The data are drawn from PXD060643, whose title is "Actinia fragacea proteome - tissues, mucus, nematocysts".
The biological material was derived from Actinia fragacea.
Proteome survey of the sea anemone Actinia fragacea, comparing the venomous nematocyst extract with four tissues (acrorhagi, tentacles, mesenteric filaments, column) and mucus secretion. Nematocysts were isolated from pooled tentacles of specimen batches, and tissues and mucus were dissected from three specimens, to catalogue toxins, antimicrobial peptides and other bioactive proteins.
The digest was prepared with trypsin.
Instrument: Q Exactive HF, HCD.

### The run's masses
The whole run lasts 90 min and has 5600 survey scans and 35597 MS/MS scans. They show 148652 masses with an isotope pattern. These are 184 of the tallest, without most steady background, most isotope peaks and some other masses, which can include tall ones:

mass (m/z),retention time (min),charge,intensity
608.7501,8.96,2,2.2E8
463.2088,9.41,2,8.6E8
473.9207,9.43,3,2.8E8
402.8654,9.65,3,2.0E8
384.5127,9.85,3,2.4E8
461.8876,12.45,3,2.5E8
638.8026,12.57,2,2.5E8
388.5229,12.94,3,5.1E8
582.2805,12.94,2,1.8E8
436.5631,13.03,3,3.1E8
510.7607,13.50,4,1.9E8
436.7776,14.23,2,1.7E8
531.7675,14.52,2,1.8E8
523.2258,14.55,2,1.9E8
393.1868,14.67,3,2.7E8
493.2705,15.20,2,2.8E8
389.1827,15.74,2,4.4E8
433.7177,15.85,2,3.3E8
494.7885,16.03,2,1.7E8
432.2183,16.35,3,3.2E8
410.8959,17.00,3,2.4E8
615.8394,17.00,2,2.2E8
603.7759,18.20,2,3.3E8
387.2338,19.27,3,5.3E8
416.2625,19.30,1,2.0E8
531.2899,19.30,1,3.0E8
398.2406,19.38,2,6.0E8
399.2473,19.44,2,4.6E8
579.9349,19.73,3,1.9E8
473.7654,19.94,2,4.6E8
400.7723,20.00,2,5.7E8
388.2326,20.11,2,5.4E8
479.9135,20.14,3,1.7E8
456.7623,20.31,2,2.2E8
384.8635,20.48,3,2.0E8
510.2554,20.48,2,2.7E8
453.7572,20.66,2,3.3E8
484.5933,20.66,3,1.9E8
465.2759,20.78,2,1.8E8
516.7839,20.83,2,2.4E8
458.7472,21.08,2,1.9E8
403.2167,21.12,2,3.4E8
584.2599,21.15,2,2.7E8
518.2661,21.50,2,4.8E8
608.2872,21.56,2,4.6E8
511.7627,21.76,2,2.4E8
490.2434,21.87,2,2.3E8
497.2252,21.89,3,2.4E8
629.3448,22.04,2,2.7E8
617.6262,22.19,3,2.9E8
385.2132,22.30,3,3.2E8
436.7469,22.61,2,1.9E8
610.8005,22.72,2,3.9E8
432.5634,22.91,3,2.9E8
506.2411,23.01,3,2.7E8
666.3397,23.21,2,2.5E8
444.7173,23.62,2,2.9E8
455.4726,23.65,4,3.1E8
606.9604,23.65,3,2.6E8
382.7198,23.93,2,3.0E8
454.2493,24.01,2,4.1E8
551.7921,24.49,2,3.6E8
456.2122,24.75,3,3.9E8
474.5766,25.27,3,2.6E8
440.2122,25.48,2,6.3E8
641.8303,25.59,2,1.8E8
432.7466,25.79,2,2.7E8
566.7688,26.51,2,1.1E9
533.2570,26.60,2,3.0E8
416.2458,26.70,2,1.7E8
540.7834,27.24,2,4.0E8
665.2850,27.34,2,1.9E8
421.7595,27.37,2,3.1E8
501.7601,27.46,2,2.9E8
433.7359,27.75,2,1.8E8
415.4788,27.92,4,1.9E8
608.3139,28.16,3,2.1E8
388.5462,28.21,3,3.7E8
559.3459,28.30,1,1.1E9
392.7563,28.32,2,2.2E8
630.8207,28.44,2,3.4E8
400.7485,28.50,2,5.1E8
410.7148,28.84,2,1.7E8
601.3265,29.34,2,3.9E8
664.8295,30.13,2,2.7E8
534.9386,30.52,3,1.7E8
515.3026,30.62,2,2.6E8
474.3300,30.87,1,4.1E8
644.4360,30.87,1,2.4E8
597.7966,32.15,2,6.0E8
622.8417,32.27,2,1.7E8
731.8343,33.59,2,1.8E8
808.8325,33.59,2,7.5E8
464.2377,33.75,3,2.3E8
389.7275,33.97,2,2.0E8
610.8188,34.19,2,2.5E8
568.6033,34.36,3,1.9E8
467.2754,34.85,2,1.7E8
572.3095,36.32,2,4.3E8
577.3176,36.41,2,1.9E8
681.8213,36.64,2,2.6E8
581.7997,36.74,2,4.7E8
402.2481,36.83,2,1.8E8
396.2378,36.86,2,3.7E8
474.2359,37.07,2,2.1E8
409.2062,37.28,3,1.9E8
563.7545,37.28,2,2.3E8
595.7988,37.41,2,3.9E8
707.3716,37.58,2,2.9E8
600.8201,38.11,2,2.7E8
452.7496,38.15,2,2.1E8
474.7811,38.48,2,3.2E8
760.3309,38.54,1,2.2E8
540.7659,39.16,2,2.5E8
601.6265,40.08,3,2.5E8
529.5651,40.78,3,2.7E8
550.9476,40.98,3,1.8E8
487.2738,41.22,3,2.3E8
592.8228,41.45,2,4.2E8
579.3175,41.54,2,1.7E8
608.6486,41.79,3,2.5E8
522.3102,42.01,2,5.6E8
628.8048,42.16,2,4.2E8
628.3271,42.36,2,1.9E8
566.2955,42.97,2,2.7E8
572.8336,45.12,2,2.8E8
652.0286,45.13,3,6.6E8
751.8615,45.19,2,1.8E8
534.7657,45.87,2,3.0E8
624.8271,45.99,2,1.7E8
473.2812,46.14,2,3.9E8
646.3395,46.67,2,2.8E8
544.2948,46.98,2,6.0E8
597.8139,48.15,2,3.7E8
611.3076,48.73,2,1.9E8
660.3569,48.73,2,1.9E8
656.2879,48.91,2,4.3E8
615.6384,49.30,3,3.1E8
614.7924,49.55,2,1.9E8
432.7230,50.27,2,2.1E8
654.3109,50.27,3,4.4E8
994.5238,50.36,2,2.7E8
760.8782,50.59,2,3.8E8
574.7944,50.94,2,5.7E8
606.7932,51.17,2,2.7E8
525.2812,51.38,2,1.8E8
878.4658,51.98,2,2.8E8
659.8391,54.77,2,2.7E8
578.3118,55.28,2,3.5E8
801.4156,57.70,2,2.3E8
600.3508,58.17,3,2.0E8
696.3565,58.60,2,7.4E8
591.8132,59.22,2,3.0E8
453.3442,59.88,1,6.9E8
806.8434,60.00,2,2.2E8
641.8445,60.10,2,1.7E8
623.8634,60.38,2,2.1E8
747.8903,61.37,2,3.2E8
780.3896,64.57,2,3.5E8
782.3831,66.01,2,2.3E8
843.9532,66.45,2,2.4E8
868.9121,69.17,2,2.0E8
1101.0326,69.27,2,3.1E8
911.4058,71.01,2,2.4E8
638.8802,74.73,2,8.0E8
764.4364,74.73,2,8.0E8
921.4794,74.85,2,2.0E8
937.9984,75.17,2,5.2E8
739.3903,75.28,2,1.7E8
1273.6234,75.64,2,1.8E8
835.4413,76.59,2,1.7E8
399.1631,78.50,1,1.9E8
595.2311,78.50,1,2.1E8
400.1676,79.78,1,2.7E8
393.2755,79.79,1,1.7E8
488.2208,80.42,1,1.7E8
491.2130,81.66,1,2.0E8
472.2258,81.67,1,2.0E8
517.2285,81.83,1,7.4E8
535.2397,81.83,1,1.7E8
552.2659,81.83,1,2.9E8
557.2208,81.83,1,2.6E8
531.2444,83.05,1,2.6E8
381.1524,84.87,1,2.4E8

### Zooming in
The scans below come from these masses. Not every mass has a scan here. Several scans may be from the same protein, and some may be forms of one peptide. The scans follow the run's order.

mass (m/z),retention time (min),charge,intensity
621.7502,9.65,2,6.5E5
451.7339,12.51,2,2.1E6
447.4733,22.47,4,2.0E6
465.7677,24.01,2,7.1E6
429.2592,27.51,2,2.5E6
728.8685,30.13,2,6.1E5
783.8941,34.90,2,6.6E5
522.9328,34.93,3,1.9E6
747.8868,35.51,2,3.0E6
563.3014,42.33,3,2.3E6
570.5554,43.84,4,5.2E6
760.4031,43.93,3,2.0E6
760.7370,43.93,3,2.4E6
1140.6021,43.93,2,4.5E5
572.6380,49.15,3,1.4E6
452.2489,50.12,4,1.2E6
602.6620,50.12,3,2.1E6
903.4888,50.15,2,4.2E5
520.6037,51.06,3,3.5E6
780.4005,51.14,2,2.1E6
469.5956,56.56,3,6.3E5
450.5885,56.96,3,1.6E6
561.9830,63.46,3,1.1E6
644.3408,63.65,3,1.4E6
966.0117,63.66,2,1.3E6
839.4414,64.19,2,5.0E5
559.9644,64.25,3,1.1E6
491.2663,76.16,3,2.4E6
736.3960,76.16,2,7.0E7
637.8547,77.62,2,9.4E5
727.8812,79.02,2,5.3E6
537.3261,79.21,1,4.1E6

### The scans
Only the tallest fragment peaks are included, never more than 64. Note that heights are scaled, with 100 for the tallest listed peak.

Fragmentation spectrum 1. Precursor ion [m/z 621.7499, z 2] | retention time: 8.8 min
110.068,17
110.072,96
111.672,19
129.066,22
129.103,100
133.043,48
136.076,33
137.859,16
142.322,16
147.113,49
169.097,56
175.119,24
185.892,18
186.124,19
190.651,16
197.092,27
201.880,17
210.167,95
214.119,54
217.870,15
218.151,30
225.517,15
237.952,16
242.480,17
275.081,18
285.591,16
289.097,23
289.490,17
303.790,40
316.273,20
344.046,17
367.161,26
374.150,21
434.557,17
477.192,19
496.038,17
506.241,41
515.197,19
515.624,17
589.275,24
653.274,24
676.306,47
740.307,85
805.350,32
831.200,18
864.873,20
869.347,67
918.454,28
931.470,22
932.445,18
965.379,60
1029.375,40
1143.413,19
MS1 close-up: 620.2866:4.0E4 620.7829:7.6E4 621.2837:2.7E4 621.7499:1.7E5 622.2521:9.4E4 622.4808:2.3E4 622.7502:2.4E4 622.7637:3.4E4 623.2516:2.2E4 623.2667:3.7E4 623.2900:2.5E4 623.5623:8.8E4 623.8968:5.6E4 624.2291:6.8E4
Peptide: no reliable match

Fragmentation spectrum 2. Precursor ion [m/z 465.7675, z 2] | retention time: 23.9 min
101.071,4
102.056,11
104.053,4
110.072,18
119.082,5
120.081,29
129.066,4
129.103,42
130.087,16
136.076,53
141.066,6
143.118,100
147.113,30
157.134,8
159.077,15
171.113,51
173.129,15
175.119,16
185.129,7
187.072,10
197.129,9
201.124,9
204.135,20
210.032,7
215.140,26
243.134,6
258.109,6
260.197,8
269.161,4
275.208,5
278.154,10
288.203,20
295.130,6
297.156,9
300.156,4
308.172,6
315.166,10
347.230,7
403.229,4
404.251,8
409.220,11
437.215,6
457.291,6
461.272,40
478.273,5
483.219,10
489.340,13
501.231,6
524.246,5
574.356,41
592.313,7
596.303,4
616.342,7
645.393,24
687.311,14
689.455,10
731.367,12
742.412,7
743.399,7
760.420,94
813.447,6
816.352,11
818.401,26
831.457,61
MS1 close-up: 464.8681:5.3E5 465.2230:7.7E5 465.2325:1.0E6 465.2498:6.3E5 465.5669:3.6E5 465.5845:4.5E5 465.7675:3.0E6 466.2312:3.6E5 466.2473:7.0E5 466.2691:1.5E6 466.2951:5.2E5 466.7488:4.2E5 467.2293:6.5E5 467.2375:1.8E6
Peptide: VAN[+0.9840]ALGGSIK
Confidence in the match: 99%
Fragment annotation:
143.118 a2
760.420 y8
831.457 y9
171.113 b2
129.103 y1-18
574.356 y6
461.272 y5
147.113 y1
645.393 y7
130.087 y1-17
173.129 int SI-28
159.077 int AN[+0.9840]-28
187.072 int AN[+0.9840]
315.166 int LGGS
201.124 int SI
157.134 int AL-28
404.251 y4
260.197 y2
742.412 y8-18
185.129 int AL
743.399 y8-17
347.230 y3
813.447 y9-18
258.109 int AN[+0.9840]A
300.156 int N[+0.9840]AL

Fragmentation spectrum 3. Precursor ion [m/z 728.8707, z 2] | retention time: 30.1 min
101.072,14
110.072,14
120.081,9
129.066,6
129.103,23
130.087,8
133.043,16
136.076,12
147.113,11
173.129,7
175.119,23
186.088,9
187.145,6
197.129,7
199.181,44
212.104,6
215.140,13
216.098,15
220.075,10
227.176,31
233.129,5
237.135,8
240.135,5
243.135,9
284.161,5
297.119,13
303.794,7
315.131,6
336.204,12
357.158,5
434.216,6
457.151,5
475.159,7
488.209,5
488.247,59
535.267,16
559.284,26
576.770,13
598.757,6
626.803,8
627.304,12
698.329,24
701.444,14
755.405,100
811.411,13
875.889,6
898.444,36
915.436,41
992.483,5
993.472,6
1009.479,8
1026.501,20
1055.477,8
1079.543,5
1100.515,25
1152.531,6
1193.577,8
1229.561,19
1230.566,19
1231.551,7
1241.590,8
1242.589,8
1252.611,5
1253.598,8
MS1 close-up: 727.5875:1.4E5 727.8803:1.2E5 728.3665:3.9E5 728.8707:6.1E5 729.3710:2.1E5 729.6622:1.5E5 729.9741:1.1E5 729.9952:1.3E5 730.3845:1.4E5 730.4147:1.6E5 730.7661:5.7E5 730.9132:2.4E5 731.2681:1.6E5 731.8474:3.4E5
Peptide: LTSQQSIYTC[+57.0215]VR via the M+1 peak
Confidence in the match: 99%
Fragment annotation:
898.444 y7
698.329 y5
175.119 y1
1026.501 y8
133.043 immonium C(cam)
535.267 y4
101.072 immonium Q
811.411 y6
215.140 b2
136.076 immonium Y
627.304 b6-18
1009.479 y8-17
1242.589 y10 iso1
1241.590 y10
197.129 b2-18
434.216 y3
187.145 a2
284.161 b3-18

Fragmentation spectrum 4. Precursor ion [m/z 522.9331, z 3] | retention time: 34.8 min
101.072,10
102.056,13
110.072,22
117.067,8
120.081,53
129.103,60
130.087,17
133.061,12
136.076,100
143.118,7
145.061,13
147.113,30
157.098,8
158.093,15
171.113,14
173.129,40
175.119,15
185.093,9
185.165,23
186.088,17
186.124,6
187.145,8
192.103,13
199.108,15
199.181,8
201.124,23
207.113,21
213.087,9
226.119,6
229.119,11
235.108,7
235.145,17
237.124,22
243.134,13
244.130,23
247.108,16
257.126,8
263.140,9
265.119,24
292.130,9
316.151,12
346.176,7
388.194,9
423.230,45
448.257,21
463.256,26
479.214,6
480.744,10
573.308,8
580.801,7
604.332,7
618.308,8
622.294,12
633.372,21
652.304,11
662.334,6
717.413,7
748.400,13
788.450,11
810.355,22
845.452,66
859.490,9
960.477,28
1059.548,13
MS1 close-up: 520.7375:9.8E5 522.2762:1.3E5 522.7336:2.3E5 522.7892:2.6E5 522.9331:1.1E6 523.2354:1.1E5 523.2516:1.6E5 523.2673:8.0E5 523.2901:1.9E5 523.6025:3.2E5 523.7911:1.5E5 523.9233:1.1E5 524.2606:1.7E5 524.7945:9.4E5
Peptide: SGVYTVDPDGKGPFK
Confidence in the match: 99%
Fragment annotation:
136.076 immonium Y
845.452 y8
129.103 y1-18
120.081 immonium F
423.230 y8(2+)
173.129 int TV-28
147.113 y1
960.477 y9
463.256 int VYTV
265.119 int YT
244.130 b3
201.124 int TV
237.124 int YT-28
633.372 y6
448.257 y4
235.145 int VY-28
130.087 y1-17
247.108 int YT-18
145.061 b2
748.400 y7
1059.548 y10
316.151 int TVD
480.744 y9(2+)
213.087 int DP
185.093 int DP-28
263.140 int VY
157.098 int GV
117.067 a2
580.801 y11(2+)
479.214 int YTVD
662.334 y12(2+)
226.119 b3-18
186.124 int GK

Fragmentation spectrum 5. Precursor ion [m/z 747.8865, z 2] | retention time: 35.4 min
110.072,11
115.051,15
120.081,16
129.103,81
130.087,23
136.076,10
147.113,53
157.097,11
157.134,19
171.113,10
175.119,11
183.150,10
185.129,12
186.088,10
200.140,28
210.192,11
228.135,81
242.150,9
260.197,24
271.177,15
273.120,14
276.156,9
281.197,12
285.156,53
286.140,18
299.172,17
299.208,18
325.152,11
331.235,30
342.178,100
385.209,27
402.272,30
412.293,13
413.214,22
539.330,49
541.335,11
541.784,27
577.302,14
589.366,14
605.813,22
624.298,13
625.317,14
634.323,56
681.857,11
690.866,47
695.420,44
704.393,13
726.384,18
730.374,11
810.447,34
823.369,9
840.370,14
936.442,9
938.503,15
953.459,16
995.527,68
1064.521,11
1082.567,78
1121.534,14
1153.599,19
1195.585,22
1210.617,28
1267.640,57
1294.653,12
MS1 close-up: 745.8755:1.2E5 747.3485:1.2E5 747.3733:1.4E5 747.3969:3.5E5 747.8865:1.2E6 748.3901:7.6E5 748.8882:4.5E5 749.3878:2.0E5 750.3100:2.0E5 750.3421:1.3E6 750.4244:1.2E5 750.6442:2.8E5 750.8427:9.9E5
Peptide: [+43.0058]-ALGGASGQDGVHAALK
Confidence in the match: 90%
Fragment annotation:
342.178 b4
228.135 b2
129.103 y1-18
1082.567 y11
995.527 y10
1267.640 y14
634.323 y14(2+)
285.156 b3
147.113 y1
539.330 y5
690.866 y15(2+)
695.420 y7
810.447 y8
402.272 y4
331.235 y3
1210.617 y13
200.140 a2
541.784 y11(2+)
260.197 y2
130.087 y1-17
413.214 b5
605.813 y13(2+)
157.134 int AL-28
1153.599 y12
299.172 int LGGA
938.503 y9
115.051 b1
625.317 y14-18(2+)
273.120 int SGQ
577.302 y12(2+)
185.129 int AL
157.097 int GV
681.857 y15-18(2+)
110.072 immonium H
186.088 int GQ
171.113 int LG

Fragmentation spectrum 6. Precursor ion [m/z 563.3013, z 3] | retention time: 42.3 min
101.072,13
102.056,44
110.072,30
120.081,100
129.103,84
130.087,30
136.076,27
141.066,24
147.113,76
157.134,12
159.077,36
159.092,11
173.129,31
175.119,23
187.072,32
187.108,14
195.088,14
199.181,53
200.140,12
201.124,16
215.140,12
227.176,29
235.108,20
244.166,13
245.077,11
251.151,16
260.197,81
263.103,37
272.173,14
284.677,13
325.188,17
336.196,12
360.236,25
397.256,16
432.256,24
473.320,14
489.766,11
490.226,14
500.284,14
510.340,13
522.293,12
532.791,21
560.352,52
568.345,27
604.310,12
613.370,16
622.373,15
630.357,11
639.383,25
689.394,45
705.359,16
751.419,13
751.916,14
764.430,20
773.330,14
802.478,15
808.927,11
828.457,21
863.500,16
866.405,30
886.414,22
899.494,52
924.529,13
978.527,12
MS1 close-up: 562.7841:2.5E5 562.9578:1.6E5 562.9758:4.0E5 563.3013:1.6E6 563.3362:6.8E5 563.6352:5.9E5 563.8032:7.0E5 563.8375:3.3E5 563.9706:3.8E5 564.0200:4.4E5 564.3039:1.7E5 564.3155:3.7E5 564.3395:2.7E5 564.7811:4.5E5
Peptide: no peptide assigned

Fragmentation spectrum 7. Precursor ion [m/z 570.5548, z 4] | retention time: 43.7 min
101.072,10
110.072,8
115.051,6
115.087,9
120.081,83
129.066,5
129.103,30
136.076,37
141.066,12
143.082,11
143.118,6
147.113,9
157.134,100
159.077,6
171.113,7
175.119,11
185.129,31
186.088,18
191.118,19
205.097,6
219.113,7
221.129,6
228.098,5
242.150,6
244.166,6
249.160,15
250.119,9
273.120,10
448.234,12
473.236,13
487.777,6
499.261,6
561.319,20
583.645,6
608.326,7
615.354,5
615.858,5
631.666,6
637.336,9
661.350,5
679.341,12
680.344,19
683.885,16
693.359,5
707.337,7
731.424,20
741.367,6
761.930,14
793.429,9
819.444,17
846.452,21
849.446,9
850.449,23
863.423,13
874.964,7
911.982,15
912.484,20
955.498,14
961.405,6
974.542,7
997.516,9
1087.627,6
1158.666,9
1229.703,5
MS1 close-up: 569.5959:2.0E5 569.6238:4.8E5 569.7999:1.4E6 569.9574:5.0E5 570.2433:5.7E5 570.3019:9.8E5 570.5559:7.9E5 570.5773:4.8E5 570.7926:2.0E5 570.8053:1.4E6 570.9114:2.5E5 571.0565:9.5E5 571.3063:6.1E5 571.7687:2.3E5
Peptide: ALGGASGQDGVHAALKDGIILC[+57.0215]R
Confidence in the match: 99%
Fragment annotation:
157.134 a2
185.129 b2
846.452 y7
561.319 y4
912.484 y17(2+) iso1
731.424 y6
186.088 int GQ
819.444 y15(2+)
683.885 y12(2+)
911.982 y17(2+)
955.498 y18(2+)
761.930 y14(2+)
141.066 int AS-18
448.234 y3
143.082 int AA
175.119 y1
101.072 immonium Q
273.120 int SGQ
115.087 int AA-28
637.336 y18(3+)
1158.666 y10
110.072 immonium H
974.542 y8
608.326 y17(3+)
171.113 int LG
874.964 y16-17(2+)
487.777 y8(2+)
159.077 int AS
242.150 b3
115.051 int GG
143.118 int LG-28
1087.627 y9
1229.703 y11
615.858 y11(2+) iso1
615.354 y11(2+)
129.066 int GA

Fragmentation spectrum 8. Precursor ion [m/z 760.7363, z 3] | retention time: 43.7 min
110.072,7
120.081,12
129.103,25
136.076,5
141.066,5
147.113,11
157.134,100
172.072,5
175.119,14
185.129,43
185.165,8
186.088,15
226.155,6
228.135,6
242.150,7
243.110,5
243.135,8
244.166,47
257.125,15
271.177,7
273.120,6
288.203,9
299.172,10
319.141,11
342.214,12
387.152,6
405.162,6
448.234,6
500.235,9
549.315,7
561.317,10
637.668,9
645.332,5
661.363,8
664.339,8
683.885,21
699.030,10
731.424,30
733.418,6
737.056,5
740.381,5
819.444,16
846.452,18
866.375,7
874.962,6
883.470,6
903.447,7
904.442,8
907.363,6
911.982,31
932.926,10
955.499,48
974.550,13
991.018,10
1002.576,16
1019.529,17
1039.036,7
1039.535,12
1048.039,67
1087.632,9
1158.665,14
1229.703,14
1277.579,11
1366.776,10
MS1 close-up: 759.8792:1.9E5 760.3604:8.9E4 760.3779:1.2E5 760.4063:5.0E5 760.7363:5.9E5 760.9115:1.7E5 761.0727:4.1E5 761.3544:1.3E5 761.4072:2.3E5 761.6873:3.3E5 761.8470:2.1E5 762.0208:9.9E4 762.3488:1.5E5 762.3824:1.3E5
Peptide: ALGGASGQDGVHAALKDGIILC[+57.0215]R via the M+1 peak
Confidence in the match: 98%
Fragment annotation:
157.134 a2
1048.039 y21(2+)
955.499 y18(2+)
185.129 b2
911.982 y17(2+)
731.424 y6
683.885 y12(2+)
846.452 y7
1019.529 y20(2+)
819.444 y15(2+)
186.088 int GQ
1158.665 y10
1229.703 y11
175.119 y1
974.550 y8
1039.535 y21-17(2+)
561.317 y4
699.030 y21(3+)
991.018 y19(2+)
299.172 b4
1087.632 y9
110.072 immonium H
242.150 b3
1039.036 y21-18(2+)
271.177 a4
874.962 y16-17(2+)
733.418 y13(2+)
448.234 y3
228.135 int LGG
273.120 int SGQ
883.470 y16(2+)

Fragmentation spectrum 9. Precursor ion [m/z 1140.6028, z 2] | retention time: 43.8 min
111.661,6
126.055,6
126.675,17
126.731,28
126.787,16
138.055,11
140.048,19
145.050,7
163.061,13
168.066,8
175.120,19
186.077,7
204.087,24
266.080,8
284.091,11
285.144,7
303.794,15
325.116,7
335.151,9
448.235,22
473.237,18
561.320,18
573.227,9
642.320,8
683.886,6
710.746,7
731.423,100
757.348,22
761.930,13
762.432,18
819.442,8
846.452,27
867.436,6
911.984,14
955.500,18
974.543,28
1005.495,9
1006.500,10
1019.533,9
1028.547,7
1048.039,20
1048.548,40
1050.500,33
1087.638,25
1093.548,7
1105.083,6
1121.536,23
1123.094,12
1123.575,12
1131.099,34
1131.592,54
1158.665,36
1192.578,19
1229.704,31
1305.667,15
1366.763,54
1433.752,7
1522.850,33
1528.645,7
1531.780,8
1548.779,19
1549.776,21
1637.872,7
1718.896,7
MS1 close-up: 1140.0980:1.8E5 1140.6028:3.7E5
Peptide: ALGGASGQDGVHAALKDGIILC[+57.0215]R via the M+1 peak
Confidence in the match: 99%
Fragment annotation:
731.423 y6
1366.763 y12
1131.592 prec-17(2+)
1048.548 y21(2+) iso1
1158.665 y10
1131.099 prec-18(2+)
1522.850 y14
1050.500 b12
1229.704 y11
974.543 y8
846.452 y7
1087.638 y9
1121.536 b13
448.235 y3
757.348 b9
1549.776 b17 iso1
1048.039 y21(2+)
1548.779 b17
175.120 y1
1192.578 b14
561.320 y4
762.432 y14(2+) iso1
955.500 y18(2+)
1305.667 b15
911.984 y17(2+)
761.930 y14(2+)
335.151 y2
1019.533 y20(2+)
642.320 b8
819.442 y15(2+)
1718.896 b19
1637.872 y15
1433.752 b16
683.886 y12(2+)

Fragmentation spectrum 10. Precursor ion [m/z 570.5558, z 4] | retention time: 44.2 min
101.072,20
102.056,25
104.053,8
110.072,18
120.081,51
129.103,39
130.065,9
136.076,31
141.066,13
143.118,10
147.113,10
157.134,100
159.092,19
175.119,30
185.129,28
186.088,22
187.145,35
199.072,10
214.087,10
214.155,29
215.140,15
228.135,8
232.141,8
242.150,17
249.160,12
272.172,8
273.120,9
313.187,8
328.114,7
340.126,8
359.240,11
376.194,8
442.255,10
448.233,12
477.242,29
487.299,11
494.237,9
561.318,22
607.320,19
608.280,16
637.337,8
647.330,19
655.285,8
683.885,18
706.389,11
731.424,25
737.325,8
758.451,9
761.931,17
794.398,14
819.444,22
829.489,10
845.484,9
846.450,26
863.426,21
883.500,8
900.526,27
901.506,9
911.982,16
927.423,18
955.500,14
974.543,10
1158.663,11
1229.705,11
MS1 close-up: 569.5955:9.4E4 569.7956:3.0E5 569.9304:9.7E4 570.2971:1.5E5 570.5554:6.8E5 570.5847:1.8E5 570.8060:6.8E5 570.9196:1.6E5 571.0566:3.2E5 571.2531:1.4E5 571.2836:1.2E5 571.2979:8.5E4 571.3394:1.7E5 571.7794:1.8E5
Same precursor as scan 7. Recurring here: scan 7's y10, y11, y12(2+), y14(2+), y15(2+), y17(2+), y18(2+) and y18(3+).
Peptide: ALGGASGQDGVHAALKDGIILC[+57.0215]R
Confidence in the match: 99%
Fragment annotation:
157.134 a2
175.119 y1
214.155 a3
185.129 b2
846.450 y7
731.424 y6
819.444 y15(2+)
561.318 y4
186.088 int GQ
101.072 immonium Q
683.885 y12(2+)
110.072 immonium H
242.150 b3
761.931 y14(2+)
911.982 y17(2+)
955.500 y18(2+)
794.398 b18-18(2+)
448.233 y3
1158.663 y10
1229.705 y11
974.543 y8
273.120 int SGQ
228.135 int LGG
637.337 y18(3+)

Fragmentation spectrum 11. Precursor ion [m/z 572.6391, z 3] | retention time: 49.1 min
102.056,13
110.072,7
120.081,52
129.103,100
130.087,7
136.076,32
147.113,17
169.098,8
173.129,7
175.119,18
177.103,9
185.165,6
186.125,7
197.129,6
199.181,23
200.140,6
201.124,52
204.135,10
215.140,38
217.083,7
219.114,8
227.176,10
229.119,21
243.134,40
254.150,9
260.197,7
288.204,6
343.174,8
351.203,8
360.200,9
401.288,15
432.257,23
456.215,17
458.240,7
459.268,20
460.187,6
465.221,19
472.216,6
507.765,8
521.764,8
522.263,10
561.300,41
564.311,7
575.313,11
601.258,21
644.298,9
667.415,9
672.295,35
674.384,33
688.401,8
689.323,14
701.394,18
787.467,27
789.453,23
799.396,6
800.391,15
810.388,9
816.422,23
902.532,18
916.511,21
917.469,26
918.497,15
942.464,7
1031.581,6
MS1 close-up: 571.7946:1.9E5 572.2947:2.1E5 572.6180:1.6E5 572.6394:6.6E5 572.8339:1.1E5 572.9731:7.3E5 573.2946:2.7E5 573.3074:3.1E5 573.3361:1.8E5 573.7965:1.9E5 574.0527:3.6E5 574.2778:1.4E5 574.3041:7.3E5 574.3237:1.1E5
Peptide: no reliable match

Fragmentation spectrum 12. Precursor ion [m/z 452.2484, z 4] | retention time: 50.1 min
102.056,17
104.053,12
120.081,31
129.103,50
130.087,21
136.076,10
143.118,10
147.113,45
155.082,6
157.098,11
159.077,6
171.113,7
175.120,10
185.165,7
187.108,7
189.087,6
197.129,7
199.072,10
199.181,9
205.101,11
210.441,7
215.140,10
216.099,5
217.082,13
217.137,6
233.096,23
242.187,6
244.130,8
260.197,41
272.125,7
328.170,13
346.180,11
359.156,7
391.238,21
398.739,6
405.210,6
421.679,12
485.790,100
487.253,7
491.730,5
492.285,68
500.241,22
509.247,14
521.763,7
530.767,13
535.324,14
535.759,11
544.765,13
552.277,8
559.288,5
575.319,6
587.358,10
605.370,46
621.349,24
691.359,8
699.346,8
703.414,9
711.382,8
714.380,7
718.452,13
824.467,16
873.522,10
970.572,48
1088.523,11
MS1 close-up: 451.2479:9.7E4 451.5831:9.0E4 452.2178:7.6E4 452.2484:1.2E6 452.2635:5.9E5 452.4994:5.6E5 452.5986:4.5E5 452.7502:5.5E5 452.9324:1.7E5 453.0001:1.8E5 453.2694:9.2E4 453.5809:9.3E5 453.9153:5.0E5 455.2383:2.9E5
Peptide: KDDKVGASESALLTMLK
Confidence in the match: 99%
Fragment annotation:
492.285 y4
129.103 y1-18
605.370 y5
147.113 y1
260.197 y2
500.241 b10-18(2+)
130.087 y1-17
391.238 y3
102.056 immonium E
509.247 b10(2+)
544.765 b11(2+)
718.452 y6
328.170 int LTM-18
104.053 immonium M
346.180 int LTM
535.759 b11-18(2+)
1088.523 b11
587.358 y5-18
244.130 b2
359.156 b3
714.380 b7
487.253 b4
242.187 y2-18
216.099 int GAS
Likely co-fragmented peptide: VGDIPGIKEWIK/3 at m/z 452.26, with b2 157.098, b3 272.125, y4 575.319, y5 703.414, y7 873.522, y8 970.572

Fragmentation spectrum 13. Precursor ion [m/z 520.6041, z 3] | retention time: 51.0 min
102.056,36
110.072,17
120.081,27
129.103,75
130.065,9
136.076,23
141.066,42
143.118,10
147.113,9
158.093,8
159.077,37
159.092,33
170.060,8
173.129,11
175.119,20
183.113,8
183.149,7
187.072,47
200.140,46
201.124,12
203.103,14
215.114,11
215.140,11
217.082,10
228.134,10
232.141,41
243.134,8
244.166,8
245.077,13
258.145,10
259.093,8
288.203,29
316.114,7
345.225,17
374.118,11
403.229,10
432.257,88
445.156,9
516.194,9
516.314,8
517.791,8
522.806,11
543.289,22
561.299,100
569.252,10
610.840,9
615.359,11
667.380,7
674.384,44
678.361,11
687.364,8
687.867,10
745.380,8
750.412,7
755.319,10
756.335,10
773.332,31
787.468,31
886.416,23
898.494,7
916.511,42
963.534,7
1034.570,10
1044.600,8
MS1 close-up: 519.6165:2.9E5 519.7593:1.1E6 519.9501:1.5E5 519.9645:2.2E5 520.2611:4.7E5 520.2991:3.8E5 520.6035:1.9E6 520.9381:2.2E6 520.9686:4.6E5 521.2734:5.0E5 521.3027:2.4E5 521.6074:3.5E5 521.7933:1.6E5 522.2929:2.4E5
Peptide: unidentified

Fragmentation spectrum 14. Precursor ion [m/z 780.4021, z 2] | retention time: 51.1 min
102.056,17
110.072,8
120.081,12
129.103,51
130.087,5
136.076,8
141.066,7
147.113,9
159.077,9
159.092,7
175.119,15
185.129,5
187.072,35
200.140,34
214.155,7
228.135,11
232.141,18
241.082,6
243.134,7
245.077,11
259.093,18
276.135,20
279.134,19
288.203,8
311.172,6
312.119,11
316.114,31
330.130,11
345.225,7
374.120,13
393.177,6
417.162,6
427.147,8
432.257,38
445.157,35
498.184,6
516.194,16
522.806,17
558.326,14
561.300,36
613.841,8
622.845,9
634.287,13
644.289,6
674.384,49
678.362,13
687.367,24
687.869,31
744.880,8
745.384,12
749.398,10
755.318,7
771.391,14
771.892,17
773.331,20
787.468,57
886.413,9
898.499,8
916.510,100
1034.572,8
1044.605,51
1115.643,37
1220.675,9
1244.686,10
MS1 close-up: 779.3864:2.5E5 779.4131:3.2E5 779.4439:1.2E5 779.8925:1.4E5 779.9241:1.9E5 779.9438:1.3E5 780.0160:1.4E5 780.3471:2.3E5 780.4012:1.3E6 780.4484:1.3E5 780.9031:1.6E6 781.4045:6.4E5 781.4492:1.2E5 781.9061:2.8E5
Peptide: no peptide assigned

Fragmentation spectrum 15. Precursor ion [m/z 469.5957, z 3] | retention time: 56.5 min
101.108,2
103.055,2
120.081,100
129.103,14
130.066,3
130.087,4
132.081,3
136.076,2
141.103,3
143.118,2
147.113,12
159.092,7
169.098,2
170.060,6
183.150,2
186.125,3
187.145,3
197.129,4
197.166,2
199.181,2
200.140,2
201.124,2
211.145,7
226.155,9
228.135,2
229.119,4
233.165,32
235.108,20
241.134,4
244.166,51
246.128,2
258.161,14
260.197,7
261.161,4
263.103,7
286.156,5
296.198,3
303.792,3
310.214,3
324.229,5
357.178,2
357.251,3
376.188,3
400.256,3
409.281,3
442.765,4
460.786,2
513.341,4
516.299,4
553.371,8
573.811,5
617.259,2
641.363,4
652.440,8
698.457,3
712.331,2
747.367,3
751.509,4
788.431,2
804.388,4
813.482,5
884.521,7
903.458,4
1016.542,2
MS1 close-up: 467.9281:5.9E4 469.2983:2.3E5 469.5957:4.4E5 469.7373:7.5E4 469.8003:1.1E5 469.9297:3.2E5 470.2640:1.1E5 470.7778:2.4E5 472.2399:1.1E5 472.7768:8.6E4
Peptide: FLDFADK[+57.0215]LGVPK
Confidence in the match: 90%
Fragment annotation:
120.081 immonium F
244.166 y2
233.165 a2
235.108 int DF-28
129.103 y1-18
147.113 y1
226.155 y2-18
263.103 int DF
884.521 y8
813.482 y7
573.811 y10(2+)
516.299 y9(2+)
130.087 y1-17
261.161 b2
442.765 y8(2+)
197.129 int VP
513.341 y5
229.119 int LD
376.188 b3
400.256 y4
698.457 y6
101.108 immonium K
201.124 int LD-28

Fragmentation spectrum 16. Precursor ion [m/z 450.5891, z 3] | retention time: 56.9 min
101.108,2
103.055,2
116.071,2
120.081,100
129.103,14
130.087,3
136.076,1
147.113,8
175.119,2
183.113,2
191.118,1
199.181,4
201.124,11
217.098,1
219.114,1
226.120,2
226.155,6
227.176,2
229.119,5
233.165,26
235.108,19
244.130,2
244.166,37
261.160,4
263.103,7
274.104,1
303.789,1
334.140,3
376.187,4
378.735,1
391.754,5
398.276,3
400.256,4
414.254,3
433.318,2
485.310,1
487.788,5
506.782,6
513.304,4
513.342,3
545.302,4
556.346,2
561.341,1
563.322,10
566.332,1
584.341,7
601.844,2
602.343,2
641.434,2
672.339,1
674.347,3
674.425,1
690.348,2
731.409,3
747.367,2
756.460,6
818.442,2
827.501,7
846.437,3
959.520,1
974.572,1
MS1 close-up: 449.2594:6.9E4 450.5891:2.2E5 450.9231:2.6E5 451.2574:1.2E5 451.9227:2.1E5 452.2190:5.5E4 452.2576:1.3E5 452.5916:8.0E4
Compared with scan 15, the neutral mass is about 57.02 Da lighter. Recurring here: scan 15's b2, b3, y1, y2, y4 and y5. Shifted by that mass, divided by the ion's charge: scan 15's y6 to 641.434, y7 to 756.460, y8 to 827.501, y8(2+) to 414.254, y9(2+) to 487.788.
Peptide: FLDFADKLGVPK
Confidence in the match: 99%
Fragment annotation:
120.081 immonium F
244.166 y2
233.165 a2
235.108 int DF-28
129.103 y1-18
201.124 int LD-28
147.113 y1
827.501 y8
263.103 int DF
226.155 y2-18
756.460 y7
487.788 y9(2+)
229.119 int LD
376.187 b3
545.302 y10(2+)
400.256 y4
261.160 b2
414.254 y8(2+)
334.140 int DFA
513.342 y5
398.276 int KLGV
130.087 y1-17
244.130 int DK
641.434 y6
602.343 y11(2+) iso1
601.844 y11(2+)
101.108 immonium K
974.572 y9
191.118 int FA-28
219.114 int FA
378.735 y7(2+)

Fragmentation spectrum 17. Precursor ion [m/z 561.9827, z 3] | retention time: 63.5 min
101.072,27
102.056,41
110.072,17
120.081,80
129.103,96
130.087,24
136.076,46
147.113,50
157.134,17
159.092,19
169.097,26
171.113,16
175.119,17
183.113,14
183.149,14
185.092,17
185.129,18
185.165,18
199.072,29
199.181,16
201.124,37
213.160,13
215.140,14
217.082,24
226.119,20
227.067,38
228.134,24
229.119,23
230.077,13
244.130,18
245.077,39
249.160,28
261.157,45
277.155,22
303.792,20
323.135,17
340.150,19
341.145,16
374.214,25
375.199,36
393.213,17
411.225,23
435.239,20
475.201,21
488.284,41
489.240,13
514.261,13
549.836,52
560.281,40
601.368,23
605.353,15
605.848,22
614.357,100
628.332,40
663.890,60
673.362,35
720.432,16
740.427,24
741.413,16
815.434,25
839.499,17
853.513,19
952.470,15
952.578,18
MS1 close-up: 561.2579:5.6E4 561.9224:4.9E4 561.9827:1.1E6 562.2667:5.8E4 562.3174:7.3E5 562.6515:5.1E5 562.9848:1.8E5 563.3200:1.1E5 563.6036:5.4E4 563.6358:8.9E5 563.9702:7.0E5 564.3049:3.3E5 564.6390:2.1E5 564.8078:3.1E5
Peptide: EDLVEIRDIILNNK
Confidence in the match: 99%
Fragment annotation:
614.357 y10(2+)
129.103 y1-18
663.890 y11(2+)
549.836 y9(2+)
147.113 y1
261.157 y2
488.284 y4
102.056 a1
245.077 b2
227.067 b2-18
375.199 y3
130.087 y1-17
217.082 a2
601.368 y5
605.848 y10-17(2+)
340.150 b3-18
244.130 y2-17
720.432 y12(2+)
605.353 y10-18(2+)
952.470 b8-18
514.261 int EIRD

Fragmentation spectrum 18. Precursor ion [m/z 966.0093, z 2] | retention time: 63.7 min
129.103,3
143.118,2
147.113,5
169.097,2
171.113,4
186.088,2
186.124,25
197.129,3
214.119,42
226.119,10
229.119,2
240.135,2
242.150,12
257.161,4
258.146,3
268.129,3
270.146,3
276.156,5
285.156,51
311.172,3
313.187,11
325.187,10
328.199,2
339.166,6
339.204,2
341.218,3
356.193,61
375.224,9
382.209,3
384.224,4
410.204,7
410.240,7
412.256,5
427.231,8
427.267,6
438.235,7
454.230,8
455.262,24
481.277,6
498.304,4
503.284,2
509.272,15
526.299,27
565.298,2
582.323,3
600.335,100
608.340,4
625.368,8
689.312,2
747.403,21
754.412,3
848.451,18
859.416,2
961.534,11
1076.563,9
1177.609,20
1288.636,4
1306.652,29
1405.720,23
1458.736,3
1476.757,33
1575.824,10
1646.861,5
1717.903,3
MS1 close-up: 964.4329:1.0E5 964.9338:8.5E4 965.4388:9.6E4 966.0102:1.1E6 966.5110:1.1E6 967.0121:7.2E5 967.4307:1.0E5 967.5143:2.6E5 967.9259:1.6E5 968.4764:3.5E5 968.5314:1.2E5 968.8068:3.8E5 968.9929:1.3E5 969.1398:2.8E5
Peptide: NVAAVAVETDITFPQVEK
Confidence in the match: 99%
Fragment annotation:
600.335 y5
356.193 b4
285.156 b3
214.119 b2
1476.757 y13
1306.652 y11
526.299 b6
186.124 a2
455.262 b5
1405.720 y12
747.403 y6
1177.609 y10
848.451 y7
509.272 b6-17
242.150 int VAA
313.187 int AAVA
961.534 y8
325.187 int PQV
1575.824 y14
226.119 int PQ
1076.563 y9
375.224 y3
625.368 b7
454.230 int PQVE
438.235 b5-17
427.267 a5
339.166 b4-17
276.156 y2
1646.861 y15
147.113 y1
1288.636 y11-18
171.113 int VA
257.161 a3
498.304 a6
608.340 b7-17
258.146 y2-18
129.103 y1-18
754.412 b8
1717.903 y16
1458.736 y13-18
268.129 b3-17
341.218 int VAAV
582.323 y5-18
229.119 int VE
503.284 y4
328.199 a4
143.118 int VA-28

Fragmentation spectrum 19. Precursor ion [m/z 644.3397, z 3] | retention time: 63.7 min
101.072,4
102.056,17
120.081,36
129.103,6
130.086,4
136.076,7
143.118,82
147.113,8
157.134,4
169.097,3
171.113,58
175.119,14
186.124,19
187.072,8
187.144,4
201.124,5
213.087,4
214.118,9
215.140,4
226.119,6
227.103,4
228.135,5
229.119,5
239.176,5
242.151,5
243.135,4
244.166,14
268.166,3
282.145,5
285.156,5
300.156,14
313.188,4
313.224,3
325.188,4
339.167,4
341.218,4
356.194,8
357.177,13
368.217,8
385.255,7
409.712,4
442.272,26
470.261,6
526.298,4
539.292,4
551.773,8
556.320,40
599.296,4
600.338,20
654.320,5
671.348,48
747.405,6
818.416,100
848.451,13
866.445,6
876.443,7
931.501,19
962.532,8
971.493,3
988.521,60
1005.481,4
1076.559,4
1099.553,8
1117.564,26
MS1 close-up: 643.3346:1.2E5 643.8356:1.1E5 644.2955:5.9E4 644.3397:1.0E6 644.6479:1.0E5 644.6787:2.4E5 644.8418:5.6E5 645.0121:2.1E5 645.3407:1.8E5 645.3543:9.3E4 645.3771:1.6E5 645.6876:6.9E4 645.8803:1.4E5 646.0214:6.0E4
Same neutral mass as scan 18, at another charge and at about the same time. Shared peaks include that scan's b3, b4, b6, y1, y5, y6, y7 and y9.
Peptide: NVAAVAVETDITFPQVEK
Confidence in the match: 90%
Fragment annotation:
120.081 immonium F
600.338 y5
186.124 a2
102.056 immonium E
848.451 y7
214.118 b2
147.113 y1
356.194 b4
129.103 y1-18
747.405 y6
285.156 b3
101.072 immonium Q
339.167 b4-17
1076.559 y9
526.298 b6
130.086 y1-17

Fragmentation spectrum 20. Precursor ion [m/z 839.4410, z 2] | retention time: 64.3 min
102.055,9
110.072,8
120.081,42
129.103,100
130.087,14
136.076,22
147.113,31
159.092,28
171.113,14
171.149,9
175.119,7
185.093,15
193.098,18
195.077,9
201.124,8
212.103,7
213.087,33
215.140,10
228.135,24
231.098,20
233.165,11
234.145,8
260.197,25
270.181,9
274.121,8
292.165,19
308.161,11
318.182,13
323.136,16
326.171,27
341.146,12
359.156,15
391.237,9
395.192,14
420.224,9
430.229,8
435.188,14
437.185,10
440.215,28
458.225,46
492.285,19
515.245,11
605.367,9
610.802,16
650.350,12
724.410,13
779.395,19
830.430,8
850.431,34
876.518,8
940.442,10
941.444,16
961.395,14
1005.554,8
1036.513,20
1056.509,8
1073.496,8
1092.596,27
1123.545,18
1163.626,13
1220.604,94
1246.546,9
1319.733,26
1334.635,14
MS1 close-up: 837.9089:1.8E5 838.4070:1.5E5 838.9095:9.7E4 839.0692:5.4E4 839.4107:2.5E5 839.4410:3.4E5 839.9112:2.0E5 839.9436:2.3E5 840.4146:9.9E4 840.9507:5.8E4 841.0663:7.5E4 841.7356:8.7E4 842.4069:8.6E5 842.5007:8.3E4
Against scan 12, the neutral mass is about 128.10 Da lighter. Recurring here: that scan's y1, y2, y3, y4 and y5. Shifted by that mass: that scan's b4 to 359.156 (b3 here).
Peptide: DDKVGASESALLTMLK
Confidence in the match: 99%
Fragment annotation:
129.103 y1-18
458.225 b4
147.113 y1
440.215 b4-18
1092.596 y10
1319.733 y13
260.197 y2
228.135 int VGA
492.285 y4
359.156 b3
130.087 y1-17
724.410 y14(2+)
1163.626 y11
341.146 b3-18
515.245 b5
391.237 y3
605.367 y5
102.055 immonium E
1005.554 y9
876.518 y8
430.229 a4
830.430 prec-18(2+)
1073.496 b11

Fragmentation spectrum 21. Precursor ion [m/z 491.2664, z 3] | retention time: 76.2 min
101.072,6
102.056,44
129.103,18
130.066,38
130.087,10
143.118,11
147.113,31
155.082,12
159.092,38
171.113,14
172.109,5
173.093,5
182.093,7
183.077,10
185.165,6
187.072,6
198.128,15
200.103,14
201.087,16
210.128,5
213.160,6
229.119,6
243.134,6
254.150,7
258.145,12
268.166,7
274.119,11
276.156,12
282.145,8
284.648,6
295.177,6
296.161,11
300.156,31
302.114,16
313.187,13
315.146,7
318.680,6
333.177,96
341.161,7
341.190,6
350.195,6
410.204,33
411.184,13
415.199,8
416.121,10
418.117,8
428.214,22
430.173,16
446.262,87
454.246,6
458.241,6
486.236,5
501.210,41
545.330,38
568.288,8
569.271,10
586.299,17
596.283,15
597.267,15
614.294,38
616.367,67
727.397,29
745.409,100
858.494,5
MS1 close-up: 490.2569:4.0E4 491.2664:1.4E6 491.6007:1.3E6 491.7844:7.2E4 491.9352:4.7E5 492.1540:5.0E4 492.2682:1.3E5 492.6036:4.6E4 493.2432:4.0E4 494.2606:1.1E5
Peptide: QAIDWIEAVLGEK
Confidence in the match: 99%
Fragment annotation:
745.409 y7
333.177 y3
446.262 y4
616.367 y6
102.056 immonium E
159.092 immonium W
614.294 b5
545.330 y5
410.204 b4-18
147.113 y1
300.156 int AID
727.397 y7-18
428.214 b4
129.103 y1-18
586.299 a5
201.087 int EA
302.114 int DW
596.283 b5-18
597.267 b5-17
200.103 b2
171.113 int AV
313.187 b3
411.184 b4-17
258.145 y2-18
276.156 y2
274.119 int DW-28
143.118 int AV-28
296.161 b3-17
130.087 y1-17
183.077 b2-17
415.199 int IDW
182.093 b2-18
185.165 int VL-28
101.072 a1
229.119 int ID
187.072 int GE
243.134 int IE
295.177 b3-18
213.160 int VL
486.236 int AIDW
858.494 y8
172.109 a2
173.093 int EA-28

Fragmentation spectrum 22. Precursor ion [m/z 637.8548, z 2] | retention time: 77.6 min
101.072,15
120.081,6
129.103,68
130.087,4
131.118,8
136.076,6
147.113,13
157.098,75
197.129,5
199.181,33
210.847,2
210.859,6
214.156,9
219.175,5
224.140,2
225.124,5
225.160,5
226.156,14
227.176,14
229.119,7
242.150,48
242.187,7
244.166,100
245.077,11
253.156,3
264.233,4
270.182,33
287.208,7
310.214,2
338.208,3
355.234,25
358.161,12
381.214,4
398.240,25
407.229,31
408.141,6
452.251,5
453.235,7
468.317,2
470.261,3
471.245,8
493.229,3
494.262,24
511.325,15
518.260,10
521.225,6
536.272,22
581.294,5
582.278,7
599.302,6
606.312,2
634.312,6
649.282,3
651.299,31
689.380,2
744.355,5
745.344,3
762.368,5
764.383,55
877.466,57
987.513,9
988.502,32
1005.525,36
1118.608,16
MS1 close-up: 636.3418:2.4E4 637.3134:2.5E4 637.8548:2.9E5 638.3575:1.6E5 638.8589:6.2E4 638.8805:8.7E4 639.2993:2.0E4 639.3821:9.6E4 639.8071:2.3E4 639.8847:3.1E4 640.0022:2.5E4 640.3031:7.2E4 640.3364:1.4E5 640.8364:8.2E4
Peptide: [+43.0058]-LIQLLDEYPK
Confidence in the match: 85%
Fragment annotation:
244.166 y2
157.098 b1
129.103 a1
877.466 y7
764.383 y6
242.150 int IQ
1005.525 y8
199.181 int LL-28
270.182 b2
988.502 y8-17
407.229 y3
651.299 y5
398.240 b3
355.234 int IQL
494.262 y8-18(2+)
536.272 y4
1118.608 y9
101.072 immonium Q
511.325 b4
227.176 int LL
226.156 y2-18
147.113 y1
358.161 int LDE
245.077 int DE
518.260 y4-18
987.513 y8-18
214.156 int IQ-28
471.245 int LLDE
229.119 int LD
242.187 a2
136.076 immonium Y
408.141 int DEY
521.225 int LDEY
130.087 y1-17
381.214 b3-17
470.261 int QLLD
468.317 int IQLL

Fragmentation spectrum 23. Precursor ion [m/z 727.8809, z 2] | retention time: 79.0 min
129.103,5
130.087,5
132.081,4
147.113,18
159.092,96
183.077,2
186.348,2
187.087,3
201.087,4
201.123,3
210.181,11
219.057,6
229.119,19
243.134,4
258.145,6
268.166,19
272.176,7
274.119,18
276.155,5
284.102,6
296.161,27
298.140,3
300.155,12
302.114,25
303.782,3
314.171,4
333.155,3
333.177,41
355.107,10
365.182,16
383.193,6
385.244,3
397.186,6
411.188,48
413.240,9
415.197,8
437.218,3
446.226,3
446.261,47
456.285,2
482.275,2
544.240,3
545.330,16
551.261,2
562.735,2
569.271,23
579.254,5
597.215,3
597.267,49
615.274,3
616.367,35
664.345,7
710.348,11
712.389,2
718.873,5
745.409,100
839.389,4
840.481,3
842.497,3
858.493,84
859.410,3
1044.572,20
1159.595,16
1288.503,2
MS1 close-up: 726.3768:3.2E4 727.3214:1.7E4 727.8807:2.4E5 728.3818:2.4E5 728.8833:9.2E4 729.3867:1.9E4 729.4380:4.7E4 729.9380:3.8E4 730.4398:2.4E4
Relative to scan 21, the neutral mass is about 17.03 Da lighter. The peaks in common include scan 21's y1, y2, y3, y4, y5, y6, y7 and y8. Shifted by that mass: that scan's b2 to 183.077, b3 to 296.161, b4 to 411.188, b5 to 597.267.
Peptide: [-17.0265]-QAIDWIEAVLGEK
Confidence in the match: 99%
Fragment annotation:
745.409 y7
159.092 immonium W
858.493 y8
597.267 b5
411.188 b4
446.261 y4
333.177 y3
616.367 y6
296.161 b3
302.114 int DW
569.271 a5
1044.572 y9
268.166 a3
229.119 int ID
274.119 int DW-28
147.113 y1
545.330 y5
1159.595 y10
300.155 int AID
710.348 b6
413.240 int IEAV
415.197 int IDW
258.145 y2-18
383.193 a4
718.873 prec-18(2+)
579.254 b5-18
129.103 y1-18
276.155 y2
130.087 y1-17
314.171 int IEA
243.134 int IE
839.389 b7
201.087 int EA
201.123 int ID-28
840.481 y8-18
544.240 int DWIE
183.077 b2

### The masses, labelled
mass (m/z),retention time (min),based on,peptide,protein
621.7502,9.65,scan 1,unknown,-
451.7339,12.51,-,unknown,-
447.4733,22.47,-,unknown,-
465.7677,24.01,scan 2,VAN[+0.9840]ALGGSIK,Transgelin (A0A6P8HBT5)
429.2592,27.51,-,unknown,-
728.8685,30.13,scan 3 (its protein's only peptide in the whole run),LTSQQSIYTC[+57.0215]VR via the M+1 peak,Uncharacterized protein LOC116288135 isoform X1 (A0A6P8H2V5) (rests on one peptide)
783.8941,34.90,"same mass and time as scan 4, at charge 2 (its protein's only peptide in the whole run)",SGVYTVDPDGKGPFK,Fibrinogen C domain-containing protein 1-like (A0A6P8HKP0) (rests on one peptide)
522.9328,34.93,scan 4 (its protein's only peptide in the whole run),SGVYTVDPDGKGPFK,Fibrinogen C domain-containing protein 1-like (A0A6P8HKP0) (rests on one peptide)
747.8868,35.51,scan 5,[+43.0058]-ALGGASGQDGVHAALK,Transgelin (A0A6P8HBT5)
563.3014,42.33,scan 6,unknown,-
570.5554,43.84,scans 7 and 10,ALGGASGQDGVHAALKDGIILC[+57.0215]R,Transgelin (A0A6P8HBT5)
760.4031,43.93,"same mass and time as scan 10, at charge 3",ALGGASGQDGVHAALKDGIILC[+57.0215]R,Transgelin (A0A6P8HBT5)
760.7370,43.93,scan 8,ALGGASGQDGVHAALKDGIILC[+57.0215]R via the M+1 peak,Transgelin (A0A6P8HBT5)
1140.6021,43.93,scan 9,ALGGASGQDGVHAALKDGIILC[+57.0215]R via the M+1 peak,Transgelin (A0A6P8HBT5)
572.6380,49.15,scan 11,unknown,-
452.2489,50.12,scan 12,KDDKVGASESALLTMLK,60S acidic ribosomal protein P0 (A0A6P8IEL0)
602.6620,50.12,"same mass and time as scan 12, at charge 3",KDDKVGASESALLTMLK,60S acidic ribosomal protein P0 (A0A6P8IEL0)
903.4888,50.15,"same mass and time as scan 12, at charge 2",KDDKVGASESALLTMLK,60S acidic ribosomal protein P0 (A0A6P8IEL0)
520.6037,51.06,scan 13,unknown,-
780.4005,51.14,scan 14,unknown,-
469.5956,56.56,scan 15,FLDFADK[+57.0215]LGVPK,Transgelin (A0A6P8HBT5)
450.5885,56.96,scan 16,FLDFADKLGVPK,Transgelin (A0A6P8HBT5)
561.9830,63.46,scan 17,EDLVEIRDIILNNK,60S acidic ribosomal protein P0 (A0A6P8IEL0)
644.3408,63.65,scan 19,NVAAVAVETDITFPQVEK,60S acidic ribosomal protein P0 (A0A6P8IEL0)
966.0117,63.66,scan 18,NVAAVAVETDITFPQVEK,60S acidic ribosomal protein P0 (A0A6P8IEL0)
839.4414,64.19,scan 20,DDKVGASESALLTMLK,60S acidic ribosomal protein P0 (A0A6P8IEL0)
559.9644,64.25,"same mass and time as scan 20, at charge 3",DDKVGASESALLTMLK,60S acidic ribosomal protein P0 (A0A6P8IEL0)
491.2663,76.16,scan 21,QAIDWIEAVLGEK,Transgelin (A0A6P8HBT5)
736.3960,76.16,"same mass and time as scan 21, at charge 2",QAIDWIEAVLGEK,Transgelin (A0A6P8HBT5)
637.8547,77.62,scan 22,[+43.0058]-LIQLLDEYPK,60S acidic ribosomal protein P0 (A0A6P8IEL0)
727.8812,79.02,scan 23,[-17.0265]-QAIDWIEAVLGEK,Transgelin (A0A6P8HBT5)
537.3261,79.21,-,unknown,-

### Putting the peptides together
- Scans 2, 5, 7, 8, 9, 10, 15, 16, 21 and 23: 5 peptides of Transgelin (LOC116290234, A0A6P8HBT5, Actinia tenebrosa). These scans cover residues 29-74 and 91-102 of its 195 residues.
- Scans 12, 17, 18, 19, 20 and 22: 5 peptides of 60S acidic ribosomal protein P0 (LOC116299765, A0A6P8IEL0, Actinia tenebrosa). These scans cover residues 17-26, 93-106, 163-179 and 247-264 of its 317 residues.